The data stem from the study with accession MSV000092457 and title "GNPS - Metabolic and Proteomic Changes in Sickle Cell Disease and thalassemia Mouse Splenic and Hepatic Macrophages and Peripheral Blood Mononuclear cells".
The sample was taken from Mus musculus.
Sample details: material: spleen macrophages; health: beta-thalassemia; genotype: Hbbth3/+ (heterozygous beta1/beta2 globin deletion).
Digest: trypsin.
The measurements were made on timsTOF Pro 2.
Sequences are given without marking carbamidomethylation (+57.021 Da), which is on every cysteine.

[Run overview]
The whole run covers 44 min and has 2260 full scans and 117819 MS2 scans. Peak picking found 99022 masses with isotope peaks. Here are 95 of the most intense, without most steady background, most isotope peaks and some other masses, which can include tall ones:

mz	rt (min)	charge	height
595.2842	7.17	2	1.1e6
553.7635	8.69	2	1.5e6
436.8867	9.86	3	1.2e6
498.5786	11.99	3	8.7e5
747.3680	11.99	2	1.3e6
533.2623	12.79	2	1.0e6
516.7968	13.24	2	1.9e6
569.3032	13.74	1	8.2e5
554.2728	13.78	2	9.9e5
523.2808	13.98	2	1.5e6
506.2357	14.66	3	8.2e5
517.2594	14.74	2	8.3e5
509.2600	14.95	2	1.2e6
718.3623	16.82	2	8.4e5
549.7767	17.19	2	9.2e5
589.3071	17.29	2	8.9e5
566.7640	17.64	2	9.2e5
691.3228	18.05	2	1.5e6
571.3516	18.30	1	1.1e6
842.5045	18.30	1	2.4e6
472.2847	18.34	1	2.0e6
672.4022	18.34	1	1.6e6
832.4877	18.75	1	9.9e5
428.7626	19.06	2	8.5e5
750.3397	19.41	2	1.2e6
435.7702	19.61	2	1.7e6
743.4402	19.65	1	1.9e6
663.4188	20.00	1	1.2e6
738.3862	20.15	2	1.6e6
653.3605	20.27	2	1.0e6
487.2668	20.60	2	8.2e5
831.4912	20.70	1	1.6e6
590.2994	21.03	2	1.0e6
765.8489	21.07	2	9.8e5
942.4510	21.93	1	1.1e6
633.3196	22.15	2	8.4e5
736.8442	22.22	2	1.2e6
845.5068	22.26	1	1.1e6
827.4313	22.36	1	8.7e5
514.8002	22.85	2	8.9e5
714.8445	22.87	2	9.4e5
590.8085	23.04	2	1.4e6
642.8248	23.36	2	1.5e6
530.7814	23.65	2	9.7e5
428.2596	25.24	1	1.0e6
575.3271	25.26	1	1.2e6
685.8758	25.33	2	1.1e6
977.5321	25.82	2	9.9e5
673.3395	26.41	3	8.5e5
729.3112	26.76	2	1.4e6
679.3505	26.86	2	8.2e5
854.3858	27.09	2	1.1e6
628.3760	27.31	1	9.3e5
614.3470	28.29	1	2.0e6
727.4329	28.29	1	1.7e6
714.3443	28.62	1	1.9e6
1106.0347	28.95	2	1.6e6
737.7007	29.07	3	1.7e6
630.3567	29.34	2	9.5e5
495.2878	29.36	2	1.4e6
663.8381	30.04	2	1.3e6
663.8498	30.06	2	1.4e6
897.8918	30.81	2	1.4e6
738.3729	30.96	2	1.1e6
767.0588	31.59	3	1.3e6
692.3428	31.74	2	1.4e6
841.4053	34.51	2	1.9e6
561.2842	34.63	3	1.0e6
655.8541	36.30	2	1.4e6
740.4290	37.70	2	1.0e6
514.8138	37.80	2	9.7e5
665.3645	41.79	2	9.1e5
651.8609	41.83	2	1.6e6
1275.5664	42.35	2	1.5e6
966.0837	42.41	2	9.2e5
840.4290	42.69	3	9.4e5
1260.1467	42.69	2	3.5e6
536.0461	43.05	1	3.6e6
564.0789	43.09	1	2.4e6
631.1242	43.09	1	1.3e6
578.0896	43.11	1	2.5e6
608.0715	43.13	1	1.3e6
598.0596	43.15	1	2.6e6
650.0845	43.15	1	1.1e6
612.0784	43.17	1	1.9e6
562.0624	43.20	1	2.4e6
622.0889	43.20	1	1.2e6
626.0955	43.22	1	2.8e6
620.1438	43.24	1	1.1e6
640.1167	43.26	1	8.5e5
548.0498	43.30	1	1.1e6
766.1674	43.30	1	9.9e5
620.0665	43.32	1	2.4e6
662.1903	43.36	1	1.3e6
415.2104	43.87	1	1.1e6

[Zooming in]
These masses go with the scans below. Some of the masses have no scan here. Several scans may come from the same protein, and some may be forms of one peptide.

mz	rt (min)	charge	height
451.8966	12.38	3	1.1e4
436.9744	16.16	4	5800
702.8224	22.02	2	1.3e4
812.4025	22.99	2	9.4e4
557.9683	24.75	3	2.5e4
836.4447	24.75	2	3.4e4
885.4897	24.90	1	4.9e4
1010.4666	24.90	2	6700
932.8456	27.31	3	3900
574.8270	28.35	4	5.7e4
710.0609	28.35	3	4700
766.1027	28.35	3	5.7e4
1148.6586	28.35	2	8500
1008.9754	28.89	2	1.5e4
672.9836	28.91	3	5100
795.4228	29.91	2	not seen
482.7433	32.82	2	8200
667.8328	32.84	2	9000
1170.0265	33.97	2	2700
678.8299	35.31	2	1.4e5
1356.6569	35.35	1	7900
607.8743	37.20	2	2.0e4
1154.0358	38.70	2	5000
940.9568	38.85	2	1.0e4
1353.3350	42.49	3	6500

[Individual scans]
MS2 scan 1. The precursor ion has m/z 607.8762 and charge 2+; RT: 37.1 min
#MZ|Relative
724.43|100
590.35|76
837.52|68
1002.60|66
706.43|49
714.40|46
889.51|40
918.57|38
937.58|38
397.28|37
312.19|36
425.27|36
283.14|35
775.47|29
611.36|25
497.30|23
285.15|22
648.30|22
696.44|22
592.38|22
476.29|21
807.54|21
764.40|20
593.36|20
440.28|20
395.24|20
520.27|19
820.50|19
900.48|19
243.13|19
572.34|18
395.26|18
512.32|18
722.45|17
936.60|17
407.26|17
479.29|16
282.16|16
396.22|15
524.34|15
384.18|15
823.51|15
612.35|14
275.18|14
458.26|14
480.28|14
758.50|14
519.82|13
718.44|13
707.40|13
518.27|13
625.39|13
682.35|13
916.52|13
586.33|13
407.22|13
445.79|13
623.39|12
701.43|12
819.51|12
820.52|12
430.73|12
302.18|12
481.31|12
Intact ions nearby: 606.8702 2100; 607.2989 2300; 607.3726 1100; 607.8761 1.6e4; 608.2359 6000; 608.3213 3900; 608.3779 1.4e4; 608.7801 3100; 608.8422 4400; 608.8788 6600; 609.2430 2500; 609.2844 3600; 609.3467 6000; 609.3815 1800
Assignment: LVINGKPITIF - 0.99
Source protein: Glyceraldehyde-3-phosphate dehydrogenase (Gapdh, P16858)
Peak labels: 590.35 [y5], 1002.60 [y9], 889.51 [y8], 918.57 [b9-H2O], 312.19 [internal-PIT], 425.27 [internal-PITI], 775.47 [y7], 497.30 [b5], 440.28 [b4], 572.34 [y5-H2O], 722.45 [b7], 936.60 [b9], 479.29 [b5-H2O], 480.28 [b5-NH3], 718.44 [y6], 701.43 [y6-NH3]

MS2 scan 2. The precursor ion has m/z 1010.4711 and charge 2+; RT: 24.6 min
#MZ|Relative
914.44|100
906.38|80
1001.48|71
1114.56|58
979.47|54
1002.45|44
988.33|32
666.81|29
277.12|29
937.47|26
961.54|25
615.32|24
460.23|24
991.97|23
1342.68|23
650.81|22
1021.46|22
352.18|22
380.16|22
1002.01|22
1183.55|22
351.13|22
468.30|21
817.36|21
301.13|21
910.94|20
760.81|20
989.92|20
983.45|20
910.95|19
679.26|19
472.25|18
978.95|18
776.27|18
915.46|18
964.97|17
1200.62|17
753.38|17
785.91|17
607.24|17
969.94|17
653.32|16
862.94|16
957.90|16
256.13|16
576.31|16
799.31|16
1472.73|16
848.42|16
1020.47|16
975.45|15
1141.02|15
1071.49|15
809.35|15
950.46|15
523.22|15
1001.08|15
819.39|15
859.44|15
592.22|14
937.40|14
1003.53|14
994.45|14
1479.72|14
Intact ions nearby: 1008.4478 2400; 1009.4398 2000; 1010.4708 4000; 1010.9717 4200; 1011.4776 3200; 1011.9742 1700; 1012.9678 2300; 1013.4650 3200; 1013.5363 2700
Assignment: AEEGYENLLSPSDM[+15.9949]AHIK - 0.90
Source protein: Alpha-2-macroglobulin receptor-associated protein (Lrpap1, P55302)
Peak labels: 914.44 [y8], 906.38 [b8], 1001.48 [y9], 1114.56 [y10], 1002.45 [b9-NH3], 937.47 [y9-CH4SO], 615.32 [y5], 468.30 [y4], 983.45 [y9-H2O], 679.26 [b6], 776.27 [b7-NH3], 937.40 [b17(2+)]

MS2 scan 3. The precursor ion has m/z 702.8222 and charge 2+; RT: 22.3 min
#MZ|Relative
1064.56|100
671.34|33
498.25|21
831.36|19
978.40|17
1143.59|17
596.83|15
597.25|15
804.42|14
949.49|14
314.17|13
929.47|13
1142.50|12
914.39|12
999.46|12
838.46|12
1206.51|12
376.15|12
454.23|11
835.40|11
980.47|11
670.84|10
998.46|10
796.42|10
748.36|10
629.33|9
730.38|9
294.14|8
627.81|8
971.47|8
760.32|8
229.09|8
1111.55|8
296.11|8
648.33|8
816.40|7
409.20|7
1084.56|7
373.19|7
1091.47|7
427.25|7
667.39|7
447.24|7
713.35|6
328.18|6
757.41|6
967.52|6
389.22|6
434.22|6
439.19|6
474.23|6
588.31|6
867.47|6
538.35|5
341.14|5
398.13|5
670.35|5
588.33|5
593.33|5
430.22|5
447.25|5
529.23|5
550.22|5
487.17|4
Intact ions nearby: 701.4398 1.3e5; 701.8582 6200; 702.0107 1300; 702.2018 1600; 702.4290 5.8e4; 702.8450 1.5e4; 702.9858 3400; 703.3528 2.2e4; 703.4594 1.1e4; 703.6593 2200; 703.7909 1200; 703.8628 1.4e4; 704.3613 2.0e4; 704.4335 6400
Assignment: VVDLM[+15.9949]AYM[+31.9898]ASKE - 0.90
Source protein: Glyceraldehyde-3-phosphate dehydrogenase (Gapdh, P16858)
Peak labels: 831.36 [y7], 978.40 [y8], 597.25 [y5], 314.17 [b3], 1142.50 [y10-CH4SO], 914.39 [y8-CH4SO], 1206.51 [y10], 760.32 [y6], 1091.47 [y9], 427.25 [b4], 434.22 [y4]

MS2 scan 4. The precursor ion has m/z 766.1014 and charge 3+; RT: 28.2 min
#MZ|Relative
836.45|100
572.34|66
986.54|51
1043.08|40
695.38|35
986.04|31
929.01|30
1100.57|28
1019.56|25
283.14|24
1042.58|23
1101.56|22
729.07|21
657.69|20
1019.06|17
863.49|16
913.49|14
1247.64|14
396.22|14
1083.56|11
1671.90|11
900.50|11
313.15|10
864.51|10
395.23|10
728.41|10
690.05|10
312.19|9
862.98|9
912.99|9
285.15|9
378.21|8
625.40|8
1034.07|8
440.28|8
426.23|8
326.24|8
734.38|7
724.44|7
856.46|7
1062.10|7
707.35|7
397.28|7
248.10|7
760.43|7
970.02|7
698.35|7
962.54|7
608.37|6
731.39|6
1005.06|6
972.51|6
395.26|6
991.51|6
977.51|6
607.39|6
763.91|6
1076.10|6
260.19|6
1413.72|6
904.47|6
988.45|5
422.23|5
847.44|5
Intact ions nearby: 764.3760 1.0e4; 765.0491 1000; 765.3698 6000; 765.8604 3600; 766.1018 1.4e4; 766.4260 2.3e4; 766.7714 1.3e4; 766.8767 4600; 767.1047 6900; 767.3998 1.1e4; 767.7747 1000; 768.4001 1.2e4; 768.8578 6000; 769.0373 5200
Assignment: LVINGKPITIFQERDPTNIK - 0.99
Source protein: Glyceraldehyde-3-phosphate dehydrogenase (Gapdh, P16858)
Peak labels: 836.45 [y14(2+)], 572.34 [y5], 986.54 [y17(2+) iso1], 1043.08 [y18(2+) iso1], 695.38 [y18(3+)], 986.04 [y17(2+)], 929.01 [y16(2+)], 1100.57 [y9], 1019.56 [b18(2+) iso1], 1042.58 [y18(2+)], 657.69 [y17(3+)], 1019.06 [b18(2+)], 863.49 [b15(2+) iso1], 1247.64 [y10], 1671.90 [y14], 900.50 [y15(2+)], 313.15 [internal-PTN], 728.41 [y19(3+)], 312.19 [internal-PIT], 862.98 [b15(2+)], 625.40 [b6], 1034.07 [y18-NH3(2+)], 440.28 [b4], 426.23 [internal-PTNI], 326.24 [b3], 760.43 [precursor-NH3(3+)], 608.37 [b6-NH3], 731.39 [y12(2+)], 972.51 [y8], 977.51 [y17-NH3(2+)], 607.39 [b6-H2O], 260.19 [y2], 422.23 [y7(2+)]

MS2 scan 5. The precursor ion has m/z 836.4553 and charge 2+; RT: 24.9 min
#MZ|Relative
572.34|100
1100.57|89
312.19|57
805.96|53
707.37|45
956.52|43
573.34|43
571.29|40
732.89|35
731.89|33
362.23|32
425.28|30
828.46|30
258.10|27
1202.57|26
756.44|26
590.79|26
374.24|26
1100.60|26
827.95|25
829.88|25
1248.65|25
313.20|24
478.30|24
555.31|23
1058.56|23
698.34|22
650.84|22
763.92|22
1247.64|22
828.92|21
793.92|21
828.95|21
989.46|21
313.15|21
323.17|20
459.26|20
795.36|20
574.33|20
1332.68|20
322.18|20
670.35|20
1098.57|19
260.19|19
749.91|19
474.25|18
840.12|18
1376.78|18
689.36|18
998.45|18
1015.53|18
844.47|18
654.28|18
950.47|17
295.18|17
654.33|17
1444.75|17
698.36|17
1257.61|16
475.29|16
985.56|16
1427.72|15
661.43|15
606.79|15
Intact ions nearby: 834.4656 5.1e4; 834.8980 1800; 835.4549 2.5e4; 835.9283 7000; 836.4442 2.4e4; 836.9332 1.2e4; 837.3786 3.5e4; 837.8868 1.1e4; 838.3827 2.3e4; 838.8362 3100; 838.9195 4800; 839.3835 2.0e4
Assignment: PITIFQERDPTNIK - 0.99
Source protein: Glyceraldehyde-3-phosphate dehydrogenase (Gapdh, P16858)
Peak labels: 572.34 [b5], 1100.57 [b9], 312.19 [b3], 425.28 [b4], 828.46 [precursor-NH3(2+) iso1], 374.24 [y3], 827.95 [precursor-NH3(2+)], 1248.65 [y10 iso1], 555.31 [y5-NH3], 698.34 [b12-NH3(2+)], 1247.64 [y10], 313.15 [internal-PTN], 670.35 [y6-NH3], 260.19 [y2], 1444.75 [y12-NH3], 475.29 [y4], 985.56 [b8]

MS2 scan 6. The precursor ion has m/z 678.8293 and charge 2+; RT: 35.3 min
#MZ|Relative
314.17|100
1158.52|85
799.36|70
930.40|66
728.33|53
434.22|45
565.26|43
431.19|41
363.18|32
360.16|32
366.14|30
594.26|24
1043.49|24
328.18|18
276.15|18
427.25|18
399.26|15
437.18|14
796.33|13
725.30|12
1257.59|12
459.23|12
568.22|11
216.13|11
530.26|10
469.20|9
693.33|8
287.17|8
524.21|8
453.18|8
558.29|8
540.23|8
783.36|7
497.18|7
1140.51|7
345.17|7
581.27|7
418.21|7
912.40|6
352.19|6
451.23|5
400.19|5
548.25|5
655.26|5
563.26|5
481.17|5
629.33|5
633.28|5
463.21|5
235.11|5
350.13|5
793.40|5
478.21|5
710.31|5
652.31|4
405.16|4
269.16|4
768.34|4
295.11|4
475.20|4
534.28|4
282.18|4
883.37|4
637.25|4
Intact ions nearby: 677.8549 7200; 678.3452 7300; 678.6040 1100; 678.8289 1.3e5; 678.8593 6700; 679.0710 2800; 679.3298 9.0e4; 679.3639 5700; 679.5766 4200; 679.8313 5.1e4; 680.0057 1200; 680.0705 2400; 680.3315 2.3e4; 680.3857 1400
Compared with scan 3, this peptide measures about 47.99 Da lighter. The peaks in common include that scan's b3, b4 and y4. Shifted by that mass: that scan's y8 to 930.40, y9 to 1043.49, y10 to 1158.52.
Assignment: VVDLMAYMASKE - 0.99
Source protein: Glyceraldehyde-3-phosphate dehydrogenase (Gapdh, P16858)
Peak labels: 314.17 [b3], 1158.52 [y10], 799.36 [y7], 930.40 [y8], 728.33 [y6], 434.22 [y4], 565.26 [y5], 431.19 [internal-DLMA], 363.18 [y3], 360.16 [internal-DLM], 366.14 [internal-MAY], 1043.49 [y9], 328.18 [internal-VDL], 276.15 [y2], 427.25 [b4], 399.26 [a4], 437.18 [internal-AYMA], 1257.59 [y11], 459.23 [internal-VDLM], 216.13 [internal-SK], 287.17 [internal-ASK], 453.18 [internal-YMAS], 558.29 [b5], 497.18 [internal-MAYM], 1140.51 [y10-H2O], 345.17 [y3-H2O], 418.21 [internal-MASK], 912.40 [y8-H2O], 629.33 [b6], 235.11 [internal-AY], 710.31 [y6-H2O], 269.16 [internal-ASK-H2O], 295.11 [internal-YM]

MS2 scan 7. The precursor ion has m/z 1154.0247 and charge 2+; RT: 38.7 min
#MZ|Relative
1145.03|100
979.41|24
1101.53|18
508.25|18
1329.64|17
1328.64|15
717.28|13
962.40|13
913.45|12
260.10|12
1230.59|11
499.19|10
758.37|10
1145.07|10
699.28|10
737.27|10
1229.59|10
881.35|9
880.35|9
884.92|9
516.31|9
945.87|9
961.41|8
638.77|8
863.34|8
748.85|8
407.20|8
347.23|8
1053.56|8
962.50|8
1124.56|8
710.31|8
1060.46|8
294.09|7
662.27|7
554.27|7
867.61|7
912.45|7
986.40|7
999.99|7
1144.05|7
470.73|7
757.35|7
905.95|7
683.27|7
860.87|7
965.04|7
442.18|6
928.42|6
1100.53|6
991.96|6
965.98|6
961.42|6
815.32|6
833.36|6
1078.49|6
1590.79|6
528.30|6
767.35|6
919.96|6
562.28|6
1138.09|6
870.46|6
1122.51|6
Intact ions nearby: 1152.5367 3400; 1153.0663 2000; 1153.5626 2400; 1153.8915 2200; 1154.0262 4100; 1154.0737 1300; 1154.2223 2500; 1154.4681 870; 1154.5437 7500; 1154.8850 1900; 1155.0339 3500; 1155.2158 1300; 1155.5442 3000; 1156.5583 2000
Assignment: W[+15.9949]GEAGAEYVVESTGVFTTMEK - 0.40
Source protein: Glyceraldehyde-3-phosphate dehydrogenase (Gapdh, P16858), if the peptide is right
Peak labels: 1145.03 [precursor-H2O(2+)], 979.41 [b9], 508.25 [y4], 1329.64 [y12 iso1], 1328.64 [y12], 717.28 [b7], 260.10 [b2], 1230.59 [y11 iso1], 499.19 [b5-H2O], 699.28 [b7-H2O], 1229.59 [y11], 881.35 [b8 iso1], 880.35 [b8], 961.41 [b9-H2O], 407.20 [y3], 1060.46 [b10-H2O], 912.45 [y8], 1100.53 [y10], 1078.49 [b10], 1590.79 [y14]

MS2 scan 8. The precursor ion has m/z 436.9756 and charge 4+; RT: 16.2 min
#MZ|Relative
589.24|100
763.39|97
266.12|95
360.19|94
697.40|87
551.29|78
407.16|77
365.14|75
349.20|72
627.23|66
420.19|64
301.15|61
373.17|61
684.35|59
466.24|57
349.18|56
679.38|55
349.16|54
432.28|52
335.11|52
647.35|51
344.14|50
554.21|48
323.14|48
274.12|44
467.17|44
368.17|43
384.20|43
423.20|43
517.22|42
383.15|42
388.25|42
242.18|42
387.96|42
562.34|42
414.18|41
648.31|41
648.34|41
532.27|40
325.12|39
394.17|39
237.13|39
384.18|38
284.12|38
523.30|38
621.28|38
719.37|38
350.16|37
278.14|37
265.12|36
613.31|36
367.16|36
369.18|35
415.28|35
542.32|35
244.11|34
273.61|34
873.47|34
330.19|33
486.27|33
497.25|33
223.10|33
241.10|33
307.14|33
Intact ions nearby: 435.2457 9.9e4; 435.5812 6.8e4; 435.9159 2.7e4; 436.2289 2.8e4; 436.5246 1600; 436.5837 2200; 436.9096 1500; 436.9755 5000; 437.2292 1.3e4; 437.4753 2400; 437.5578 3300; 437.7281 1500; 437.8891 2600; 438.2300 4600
Assignment: AAATLSFGPEREAEPAK - 0.45
Source protein: Nischarin (Nisch, Q80TM9), if the peptide is right
Peak labels: 551.29 [b11(2+)], 719.37 [b8]

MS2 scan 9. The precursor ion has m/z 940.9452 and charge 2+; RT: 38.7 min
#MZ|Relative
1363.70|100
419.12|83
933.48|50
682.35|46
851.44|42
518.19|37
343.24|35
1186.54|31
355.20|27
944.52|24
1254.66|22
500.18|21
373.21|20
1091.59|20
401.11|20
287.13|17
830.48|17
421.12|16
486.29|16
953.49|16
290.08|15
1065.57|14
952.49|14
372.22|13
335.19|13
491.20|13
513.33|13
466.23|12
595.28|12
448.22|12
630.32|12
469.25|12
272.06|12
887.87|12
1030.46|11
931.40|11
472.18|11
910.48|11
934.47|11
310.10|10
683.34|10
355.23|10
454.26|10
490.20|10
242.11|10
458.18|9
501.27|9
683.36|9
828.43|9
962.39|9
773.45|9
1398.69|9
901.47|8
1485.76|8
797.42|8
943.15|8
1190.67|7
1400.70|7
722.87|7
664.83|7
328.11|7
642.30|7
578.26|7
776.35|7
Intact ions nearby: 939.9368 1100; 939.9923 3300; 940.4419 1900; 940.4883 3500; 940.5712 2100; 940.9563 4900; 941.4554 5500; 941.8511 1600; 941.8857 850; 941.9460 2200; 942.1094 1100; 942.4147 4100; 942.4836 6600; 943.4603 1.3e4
Assignment: ECEVPNSLTPADVFFR - 0.99
Source protein: Nuclear pore complex protein Nup133 (Nup133, Q8R0G9)
Peak labels: 1363.70 [y12], 419.12 [b3], 682.35 [y12(2+)], 851.44 [y7], 518.19 [b4], 500.18 [b4-H2O], 401.11 [b3-H2O], 953.49 [y8 iso1], 290.08 [b2], 1065.57 [y9], 952.49 [y8], 469.25 [y3], 272.06 [b2-H2O], 1030.46 [b9], 934.47 [y8-H2O], 683.34 [y5], 722.87 [y13-H2O(2+)]

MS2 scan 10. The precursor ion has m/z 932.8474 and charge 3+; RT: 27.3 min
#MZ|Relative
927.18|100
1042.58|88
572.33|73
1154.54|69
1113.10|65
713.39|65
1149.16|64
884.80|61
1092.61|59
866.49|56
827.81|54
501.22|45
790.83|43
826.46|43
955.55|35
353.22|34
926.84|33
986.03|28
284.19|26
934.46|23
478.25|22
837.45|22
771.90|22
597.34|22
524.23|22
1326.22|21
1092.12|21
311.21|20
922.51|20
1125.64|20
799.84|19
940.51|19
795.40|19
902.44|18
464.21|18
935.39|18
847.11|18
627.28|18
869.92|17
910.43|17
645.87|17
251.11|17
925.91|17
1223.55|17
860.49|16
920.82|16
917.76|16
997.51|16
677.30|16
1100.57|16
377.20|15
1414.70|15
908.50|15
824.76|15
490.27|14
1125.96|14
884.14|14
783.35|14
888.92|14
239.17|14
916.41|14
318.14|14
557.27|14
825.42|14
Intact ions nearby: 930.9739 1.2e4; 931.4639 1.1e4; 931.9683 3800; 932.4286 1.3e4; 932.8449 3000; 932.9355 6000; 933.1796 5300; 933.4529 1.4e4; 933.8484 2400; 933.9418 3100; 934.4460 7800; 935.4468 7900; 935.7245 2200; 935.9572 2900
Against scan 4, this peptide measures about 500.24 Da heavier. Recurring here: scan 4's y5, y9, y17(2+) and y18(2+). Shifted by that mass, divided by the ion's charge: scan 4's b3 to 826.46 (b8 here), b4 to 940.51 (b9 here), b6 to 1125.64 (b11 here), b15(2+) to 1113.10 (b20(2+) here).
Assignment: AEN[+0.9840]GKLVINGKPITIFQERDPTNIK - 0.70
Source protein: Glyceraldehyde-3-phosphate dehydrogenase (Gapdh, P16858), if the peptide is right
Peak labels: 927.18 [precursor-NH3(3+)], 1042.58 [y18(2+)], 572.33 [y5], 1113.10 [b20(2+)], 713.39 [b7], 827.81 [y22(3+)], 501.22 [b5], 826.46 [b8], 926.84 [precursor-H2O(3+)], 986.03 [y17(2+)], 478.25 [y8-NH3(2+)], 1092.12 [y19(2+)], 922.51 [b9-H2O], 1125.64 [b11], 940.51 [b9], 997.51 [b10], 1100.57 [y9], 490.27 [b10-H2O(2+)]

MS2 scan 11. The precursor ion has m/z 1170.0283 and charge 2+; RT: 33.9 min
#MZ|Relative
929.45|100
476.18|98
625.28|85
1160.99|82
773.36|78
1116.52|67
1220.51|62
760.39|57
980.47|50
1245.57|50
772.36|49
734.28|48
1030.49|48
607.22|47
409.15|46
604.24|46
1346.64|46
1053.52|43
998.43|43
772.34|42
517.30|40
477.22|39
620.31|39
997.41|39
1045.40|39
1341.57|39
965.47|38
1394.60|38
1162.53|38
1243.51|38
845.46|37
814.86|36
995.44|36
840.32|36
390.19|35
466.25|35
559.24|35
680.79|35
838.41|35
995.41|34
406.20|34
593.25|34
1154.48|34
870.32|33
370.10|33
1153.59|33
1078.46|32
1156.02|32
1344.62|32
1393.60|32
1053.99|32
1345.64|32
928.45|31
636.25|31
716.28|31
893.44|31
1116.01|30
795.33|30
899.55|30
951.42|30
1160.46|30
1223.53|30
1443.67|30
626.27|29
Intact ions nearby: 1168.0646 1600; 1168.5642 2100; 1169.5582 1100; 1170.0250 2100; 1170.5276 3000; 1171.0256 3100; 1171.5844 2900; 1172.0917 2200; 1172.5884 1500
Assignment: W[+31.9898]GEAGAEYVVESTGVFTTM[+15.9949]EK - 0.35
Source protein: Glyceraldehyde-3-phosphate dehydrogenase (Gapdh, P16858), if the peptide is right
Peak labels: 476.18 [b4], 625.28 [y5], 1116.52 [y10], 1245.57 [y11], 772.36 [y6], 604.24 [b6], 1394.60 [b13-H2O iso1], 995.41 [b9], 1344.62 [y12], 1393.60 [b13-H2O], 928.45 [y8], 1223.53 [b11]

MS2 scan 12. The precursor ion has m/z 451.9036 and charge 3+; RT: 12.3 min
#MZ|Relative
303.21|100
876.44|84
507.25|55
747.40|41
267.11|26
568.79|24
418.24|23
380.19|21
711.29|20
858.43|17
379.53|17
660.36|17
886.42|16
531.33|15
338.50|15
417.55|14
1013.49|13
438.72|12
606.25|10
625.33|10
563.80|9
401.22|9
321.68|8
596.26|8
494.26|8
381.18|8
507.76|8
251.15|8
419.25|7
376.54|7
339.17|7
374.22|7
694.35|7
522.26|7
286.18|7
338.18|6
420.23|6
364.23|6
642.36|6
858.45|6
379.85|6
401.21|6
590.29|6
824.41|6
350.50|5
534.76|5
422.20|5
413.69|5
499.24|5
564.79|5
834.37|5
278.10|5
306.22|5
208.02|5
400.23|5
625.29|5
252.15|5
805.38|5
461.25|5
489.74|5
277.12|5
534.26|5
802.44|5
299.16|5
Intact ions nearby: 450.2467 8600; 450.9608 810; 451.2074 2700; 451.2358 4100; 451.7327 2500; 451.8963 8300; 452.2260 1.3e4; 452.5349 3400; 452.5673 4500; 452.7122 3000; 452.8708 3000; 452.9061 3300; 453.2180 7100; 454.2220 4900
Assignment: NILHESEIDKR - 0.99
Source protein: Pre-mRNA-splicing factor CWC22 homolog (Cwc22, Q8C5N3)
Peak labels: 303.21 [y2], 876.44 [y7], 507.25 [y8(2+)], 747.40 [y6], 267.11 [internal-HE], 418.24 [y3], 380.19 [internal-LHE], 858.43 [y7-H2O], 660.36 [y5], 531.33 [y4], 338.50 [y8(3+)], 1013.49 [y8], 438.72 [y7(2+)], 563.80 [y9(2+)], 321.68 [y5-H2O(2+)], 339.17 [b6-NH3(2+)], 694.35 [b6], 286.18 [y2-NH3], 364.23 [internal-ILH], 642.36 [y5-H2O], 401.21 [y3-NH3], 590.29 [b10(2+)], 400.23 [y3-H2O], 805.38 [b7-H2O], 461.25 [b4-NH3]

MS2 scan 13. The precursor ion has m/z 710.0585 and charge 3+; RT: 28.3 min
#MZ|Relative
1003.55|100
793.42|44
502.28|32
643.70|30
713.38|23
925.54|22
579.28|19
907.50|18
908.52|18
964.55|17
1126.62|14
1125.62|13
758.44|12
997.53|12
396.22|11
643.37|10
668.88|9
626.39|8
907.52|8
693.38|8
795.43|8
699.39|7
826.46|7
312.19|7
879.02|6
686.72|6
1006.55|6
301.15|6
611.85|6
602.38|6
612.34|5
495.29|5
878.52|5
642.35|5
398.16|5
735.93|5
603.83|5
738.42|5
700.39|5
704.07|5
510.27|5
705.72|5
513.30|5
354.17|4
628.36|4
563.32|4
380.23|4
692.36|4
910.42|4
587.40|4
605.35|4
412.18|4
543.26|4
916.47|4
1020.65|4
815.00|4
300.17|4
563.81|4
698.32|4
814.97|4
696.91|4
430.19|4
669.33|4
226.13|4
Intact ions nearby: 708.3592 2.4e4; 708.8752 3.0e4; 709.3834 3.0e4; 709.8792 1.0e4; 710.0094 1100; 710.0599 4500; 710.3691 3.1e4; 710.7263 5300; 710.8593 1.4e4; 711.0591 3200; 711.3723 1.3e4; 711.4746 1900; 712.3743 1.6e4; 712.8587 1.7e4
Assignment: none found

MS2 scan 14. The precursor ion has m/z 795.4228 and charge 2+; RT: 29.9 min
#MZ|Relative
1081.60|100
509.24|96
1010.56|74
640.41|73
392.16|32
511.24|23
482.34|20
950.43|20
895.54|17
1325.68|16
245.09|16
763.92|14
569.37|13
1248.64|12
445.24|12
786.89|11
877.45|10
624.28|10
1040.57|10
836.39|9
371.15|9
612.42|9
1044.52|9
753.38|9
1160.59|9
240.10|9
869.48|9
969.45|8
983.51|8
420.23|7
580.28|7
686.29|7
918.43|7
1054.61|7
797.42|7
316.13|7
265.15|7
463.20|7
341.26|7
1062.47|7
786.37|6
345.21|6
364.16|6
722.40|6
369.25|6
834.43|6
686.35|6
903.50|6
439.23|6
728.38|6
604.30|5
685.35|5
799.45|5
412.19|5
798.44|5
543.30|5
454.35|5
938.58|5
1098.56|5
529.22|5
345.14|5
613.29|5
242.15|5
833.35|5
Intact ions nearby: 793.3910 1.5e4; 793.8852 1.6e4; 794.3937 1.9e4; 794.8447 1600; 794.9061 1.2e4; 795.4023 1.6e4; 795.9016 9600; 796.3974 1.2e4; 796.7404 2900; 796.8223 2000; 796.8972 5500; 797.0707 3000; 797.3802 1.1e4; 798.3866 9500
Assignment: RVIISAPSADAPM[+15.9949]FV - 0.95
Source protein: Glyceraldehyde-3-phosphate dehydrogenase (Gapdh, P16858)
Peak labels: 1081.60 [b11], 509.24 [y4], 1010.56 [b10], 640.41 [b6], 392.16 [internal-PM[+15.9949]F], 482.34 [b4], 950.43 [y9], 895.54 [b9], 1325.68 [b13], 245.09 [internal-PM[+15.9949]], 569.37 [b5], 445.24 [y4-CH4SO], 371.15 [internal-PSAD], 612.42 [a6], 580.28 [y5], 316.13 [internal-APM[+15.9949]], 265.15 [y2], 463.20 [internal-APM[+15.9949]F], 341.26 [a3], 369.25 [b3], 412.19 [y3], 454.35 [a4], 345.14 [internal-SADA]

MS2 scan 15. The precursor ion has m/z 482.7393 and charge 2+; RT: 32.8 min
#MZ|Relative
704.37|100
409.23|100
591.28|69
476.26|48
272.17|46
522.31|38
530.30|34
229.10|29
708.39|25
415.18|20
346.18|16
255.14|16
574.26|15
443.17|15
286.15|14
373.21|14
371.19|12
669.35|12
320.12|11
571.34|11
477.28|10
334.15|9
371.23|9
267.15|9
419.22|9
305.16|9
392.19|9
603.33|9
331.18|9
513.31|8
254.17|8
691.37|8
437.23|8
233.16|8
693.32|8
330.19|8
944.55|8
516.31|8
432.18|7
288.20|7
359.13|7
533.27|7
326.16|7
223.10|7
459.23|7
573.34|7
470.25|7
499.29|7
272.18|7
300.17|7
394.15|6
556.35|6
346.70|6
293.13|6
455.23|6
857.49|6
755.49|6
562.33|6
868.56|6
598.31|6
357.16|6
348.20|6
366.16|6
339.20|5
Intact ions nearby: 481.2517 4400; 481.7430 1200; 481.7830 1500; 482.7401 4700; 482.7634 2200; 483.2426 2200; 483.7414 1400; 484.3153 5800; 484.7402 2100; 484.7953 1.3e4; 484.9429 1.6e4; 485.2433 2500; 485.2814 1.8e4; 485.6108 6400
Assignment: SHALHM[+15.9949]PR - 0.75
Source protein: Protein phosphatase 1 regulatory subunit (Ppp1r3d, A2AJW4), if the peptide is right
Peak labels: 409.23 [b4], 272.17 [y2], 255.14 [y2-NH3], 669.35 [y5], 693.32 [b6]

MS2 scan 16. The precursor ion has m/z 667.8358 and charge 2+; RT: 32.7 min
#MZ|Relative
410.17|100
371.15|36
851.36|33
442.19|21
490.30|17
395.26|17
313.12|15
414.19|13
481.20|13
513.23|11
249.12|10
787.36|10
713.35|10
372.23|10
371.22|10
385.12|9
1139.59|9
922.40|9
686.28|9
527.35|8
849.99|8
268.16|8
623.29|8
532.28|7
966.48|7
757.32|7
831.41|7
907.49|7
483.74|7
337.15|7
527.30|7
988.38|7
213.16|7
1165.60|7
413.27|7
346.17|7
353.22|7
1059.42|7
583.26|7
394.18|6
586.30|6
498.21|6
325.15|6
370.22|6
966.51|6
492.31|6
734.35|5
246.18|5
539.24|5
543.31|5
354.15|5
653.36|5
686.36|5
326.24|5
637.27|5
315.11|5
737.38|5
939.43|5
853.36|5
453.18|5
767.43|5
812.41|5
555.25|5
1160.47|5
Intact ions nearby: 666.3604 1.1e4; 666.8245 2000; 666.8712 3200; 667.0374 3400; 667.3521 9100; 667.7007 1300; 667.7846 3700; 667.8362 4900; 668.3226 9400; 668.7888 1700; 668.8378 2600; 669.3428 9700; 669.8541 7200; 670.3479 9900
Assignment: VIISAPSADAPM[+15.9949]F - 0.98
Source protein: Glyceraldehyde-3-phosphate dehydrogenase (Gapdh, P16858)
Peak labels: 410.17 [y3], 371.15 [internal-PSAD], 851.36 [y8], 442.19 [internal-PSADA], 395.26 [b4-H2O], 313.12 [y2], 481.20 [y4], 249.12 [y2-CH4SO], 787.36 [y8-CH4SO], 922.40 [y9], 907.49 [b10-H2O], 213.16 [b2], 413.27 [b4], 539.24 [internal-PSADAP], 326.24 [b3]

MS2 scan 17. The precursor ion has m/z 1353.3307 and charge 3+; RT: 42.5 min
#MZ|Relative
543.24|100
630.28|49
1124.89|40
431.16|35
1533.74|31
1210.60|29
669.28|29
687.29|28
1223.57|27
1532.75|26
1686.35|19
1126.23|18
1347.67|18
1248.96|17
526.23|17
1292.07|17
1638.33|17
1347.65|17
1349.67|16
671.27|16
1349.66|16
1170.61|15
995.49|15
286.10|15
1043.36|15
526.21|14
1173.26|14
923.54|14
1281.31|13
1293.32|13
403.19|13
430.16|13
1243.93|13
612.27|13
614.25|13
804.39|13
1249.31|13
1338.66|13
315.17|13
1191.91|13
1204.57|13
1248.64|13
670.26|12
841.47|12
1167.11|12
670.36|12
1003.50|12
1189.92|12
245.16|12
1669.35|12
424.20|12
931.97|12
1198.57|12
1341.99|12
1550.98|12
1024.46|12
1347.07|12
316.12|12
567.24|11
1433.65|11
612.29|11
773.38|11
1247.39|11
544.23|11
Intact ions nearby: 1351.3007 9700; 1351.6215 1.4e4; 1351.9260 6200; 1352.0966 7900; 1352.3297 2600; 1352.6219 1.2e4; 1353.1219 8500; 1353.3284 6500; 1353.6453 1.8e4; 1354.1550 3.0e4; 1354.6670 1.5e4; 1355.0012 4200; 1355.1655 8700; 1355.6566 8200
Assignment: DAENLSGPPIGSFTLIDSEESQLLTCTDVQGLAVSHTR - 0.60
Source protein: Ferric-chelate reductase 1 (FRRS1, Q8K385), if the peptide is right
Peak labels: 543.24 [b5], 630.28 [b6], 669.28 [b7-H2O], 687.29 [b7], 1223.57 [y22(2+)], 1532.75 [y28(2+)], 1686.35 [y31(2+)], 1347.65 [precursor-NH3(3+)], 526.21 [b5-NH3], 430.16 [b4], 612.27 [b6-H2O], 315.17 [internal-NLS], 670.26 [b7-NH3], 670.36 [y6]

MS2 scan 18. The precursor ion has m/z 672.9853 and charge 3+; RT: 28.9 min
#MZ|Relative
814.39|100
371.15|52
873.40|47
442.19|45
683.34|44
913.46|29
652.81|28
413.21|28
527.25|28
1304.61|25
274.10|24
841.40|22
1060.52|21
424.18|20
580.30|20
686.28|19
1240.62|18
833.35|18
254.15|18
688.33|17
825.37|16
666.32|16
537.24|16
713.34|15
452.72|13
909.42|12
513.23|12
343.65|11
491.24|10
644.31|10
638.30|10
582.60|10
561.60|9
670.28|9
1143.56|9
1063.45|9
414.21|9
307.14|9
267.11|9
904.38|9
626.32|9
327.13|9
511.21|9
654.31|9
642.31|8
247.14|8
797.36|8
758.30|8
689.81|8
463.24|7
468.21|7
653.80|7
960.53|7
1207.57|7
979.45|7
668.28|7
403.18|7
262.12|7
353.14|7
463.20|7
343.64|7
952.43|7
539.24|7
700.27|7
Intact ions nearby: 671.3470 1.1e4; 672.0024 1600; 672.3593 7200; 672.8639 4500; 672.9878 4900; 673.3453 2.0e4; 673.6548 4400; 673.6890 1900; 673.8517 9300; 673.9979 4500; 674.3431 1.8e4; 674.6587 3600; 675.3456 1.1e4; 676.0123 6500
Assignment: ISAPSADAPM[+15.9949]FVMGVNHEK - 0.95
Source protein: Glyceraldehyde-3-phosphate dehydrogenase (Gapdh, P16858)
Peak labels: 814.39 [y7], 371.15 [internal-PSAD], 873.40 [y16(2+)], 442.19 [internal-PSADA], 683.34 [y6], 913.46 [y8], 652.81 [y11(2+)], 413.21 [y3], 527.25 [y4], 1304.61 [y11], 274.10 [internal-SAD], 841.40 [y16-CH4SO(2+)], 1060.52 [y9], 1240.62 [y11-CH4SO], 254.15 [b3-H2O], 688.33 [y12(2+)], 666.32 [y6-NH3], 713.34 [b8], 582.60 [y16(3+)], 1143.56 [y10-CH4SO], 267.11 [internal-HE], 626.32 [y5], 642.31 [b7], 247.14 [internal-FV], 797.36 [y7-NH3], 1207.57 [y10], 463.20 [internal-APM[+15.9949]F], 952.43 [y18(2+)], 539.24 [internal-PSADAP]

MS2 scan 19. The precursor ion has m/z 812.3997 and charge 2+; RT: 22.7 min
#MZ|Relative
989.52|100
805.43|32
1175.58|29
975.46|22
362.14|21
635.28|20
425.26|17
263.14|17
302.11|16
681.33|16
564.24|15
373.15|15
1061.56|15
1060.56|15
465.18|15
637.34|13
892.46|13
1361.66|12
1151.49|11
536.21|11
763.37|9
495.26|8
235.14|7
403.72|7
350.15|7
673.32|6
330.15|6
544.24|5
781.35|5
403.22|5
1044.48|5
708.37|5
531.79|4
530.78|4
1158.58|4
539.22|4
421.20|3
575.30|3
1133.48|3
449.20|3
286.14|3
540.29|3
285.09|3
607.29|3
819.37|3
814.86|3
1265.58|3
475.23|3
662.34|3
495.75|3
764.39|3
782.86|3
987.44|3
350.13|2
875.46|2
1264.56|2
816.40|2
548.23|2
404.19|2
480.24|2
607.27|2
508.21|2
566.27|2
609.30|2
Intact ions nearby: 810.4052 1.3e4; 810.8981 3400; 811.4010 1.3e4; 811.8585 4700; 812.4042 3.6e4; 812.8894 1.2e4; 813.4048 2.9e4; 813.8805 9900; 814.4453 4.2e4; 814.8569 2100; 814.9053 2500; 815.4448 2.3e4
Assignment: VYWDAPSPAPDHIR - 0.99
Source protein: Ferric-chelate reductase 1 (FRRS1, Q8K385)
Peak labels: 989.52 [y9], 805.43 [y7], 1175.58 [y11], 635.28 [b5], 425.26 [y3], 263.14 [b2], 681.33 [y12(2+)], 564.24 [b4], 373.15 [internal-WDA], 1061.56 [y10 iso1], 1060.56 [y10], 465.18 [internal-YWD], 637.34 [y5], 892.46 [y8], 1361.66 [y12], 536.21 [internal-YWDA], 495.26 [y9(2+)], 235.14 [a2], 350.15 [internal-YW], 403.22 [y7(2+)], 708.37 [y6], 530.78 [y10(2+)], 540.29 [y4], 607.29 [a5], 819.37 [b7], 987.44 [b9]

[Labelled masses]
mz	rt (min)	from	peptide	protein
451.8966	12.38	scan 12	NILHESEIDKR	Cwc22
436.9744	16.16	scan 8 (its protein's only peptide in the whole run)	AAATLSFGPEREAEPAK (only a guess)	Nisch, if the peptide is right (rests on one peptide)
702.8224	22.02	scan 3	VVDLM[+15.9949]AYM[+31.9898]ASKE	Gapdh
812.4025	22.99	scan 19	VYWDAPSPAPDHIR	FRRS1
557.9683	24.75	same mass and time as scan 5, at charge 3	PITIFQERDPTNIK	Gapdh
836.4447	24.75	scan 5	PITIFQERDPTNIK	Gapdh
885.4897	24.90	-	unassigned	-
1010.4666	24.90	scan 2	AEEGYENLLSPSDM[+15.9949]AHIK	Lrpap1
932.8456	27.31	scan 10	AEN[+0.9840]GKLVINGKPITIFQERDPTNIK (uncertain)	Gapdh, if the peptide is right
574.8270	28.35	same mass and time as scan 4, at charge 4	LVINGKPITIFQERDPTNIK	Gapdh
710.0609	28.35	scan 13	unassigned	-
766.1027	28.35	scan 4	LVINGKPITIFQERDPTNIK	Gapdh
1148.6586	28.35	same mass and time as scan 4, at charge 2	LVINGKPITIFQERDPTNIK	Gapdh
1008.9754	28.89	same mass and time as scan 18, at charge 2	ISAPSADAPM[+15.9949]FVMGVNHEK	Gapdh
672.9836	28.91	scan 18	ISAPSADAPM[+15.9949]FVMGVNHEK	Gapdh
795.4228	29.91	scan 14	RVIISAPSADAPM[+15.9949]FV	Gapdh
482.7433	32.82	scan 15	SHALHM[+15.9949]PR (uncertain)	Ppp1r3d, if the peptide is right
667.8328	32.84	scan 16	VIISAPSADAPM[+15.9949]F	Gapdh
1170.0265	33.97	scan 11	W[+31.9898]GEAGAEYVVESTGVFTTM[+15.9949]EK (only a guess)	Gapdh, if the peptide is right
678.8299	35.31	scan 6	VVDLMAYMASKE	Gapdh
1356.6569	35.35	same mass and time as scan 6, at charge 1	VVDLMAYMASKE	Gapdh
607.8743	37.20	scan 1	LVINGKPITIF	Gapdh
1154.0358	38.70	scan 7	W[+15.9949]GEAGAEYVVESTGVFTTMEK (only a guess)	Gapdh, if the peptide is right
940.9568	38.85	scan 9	ECEVPNSLTPADVFFR	Nup133
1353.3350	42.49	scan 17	DAENLSGPPIGSFTLIDSEESQLLTCTDVQGLAVSHTR (uncertain)	FRRS1, if the peptide is right

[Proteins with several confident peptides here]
- Scans 1, 3, 4, 5, 6, 14, 16 and 18: 7 peptides of Glyceraldehyde-3-phosphate dehydrogenase (Gapdh, P16858). These scans cover residues 65-84, 116-137 and 322-333 of its 333 residues. Scans 7, 10 and 11 may belong here too.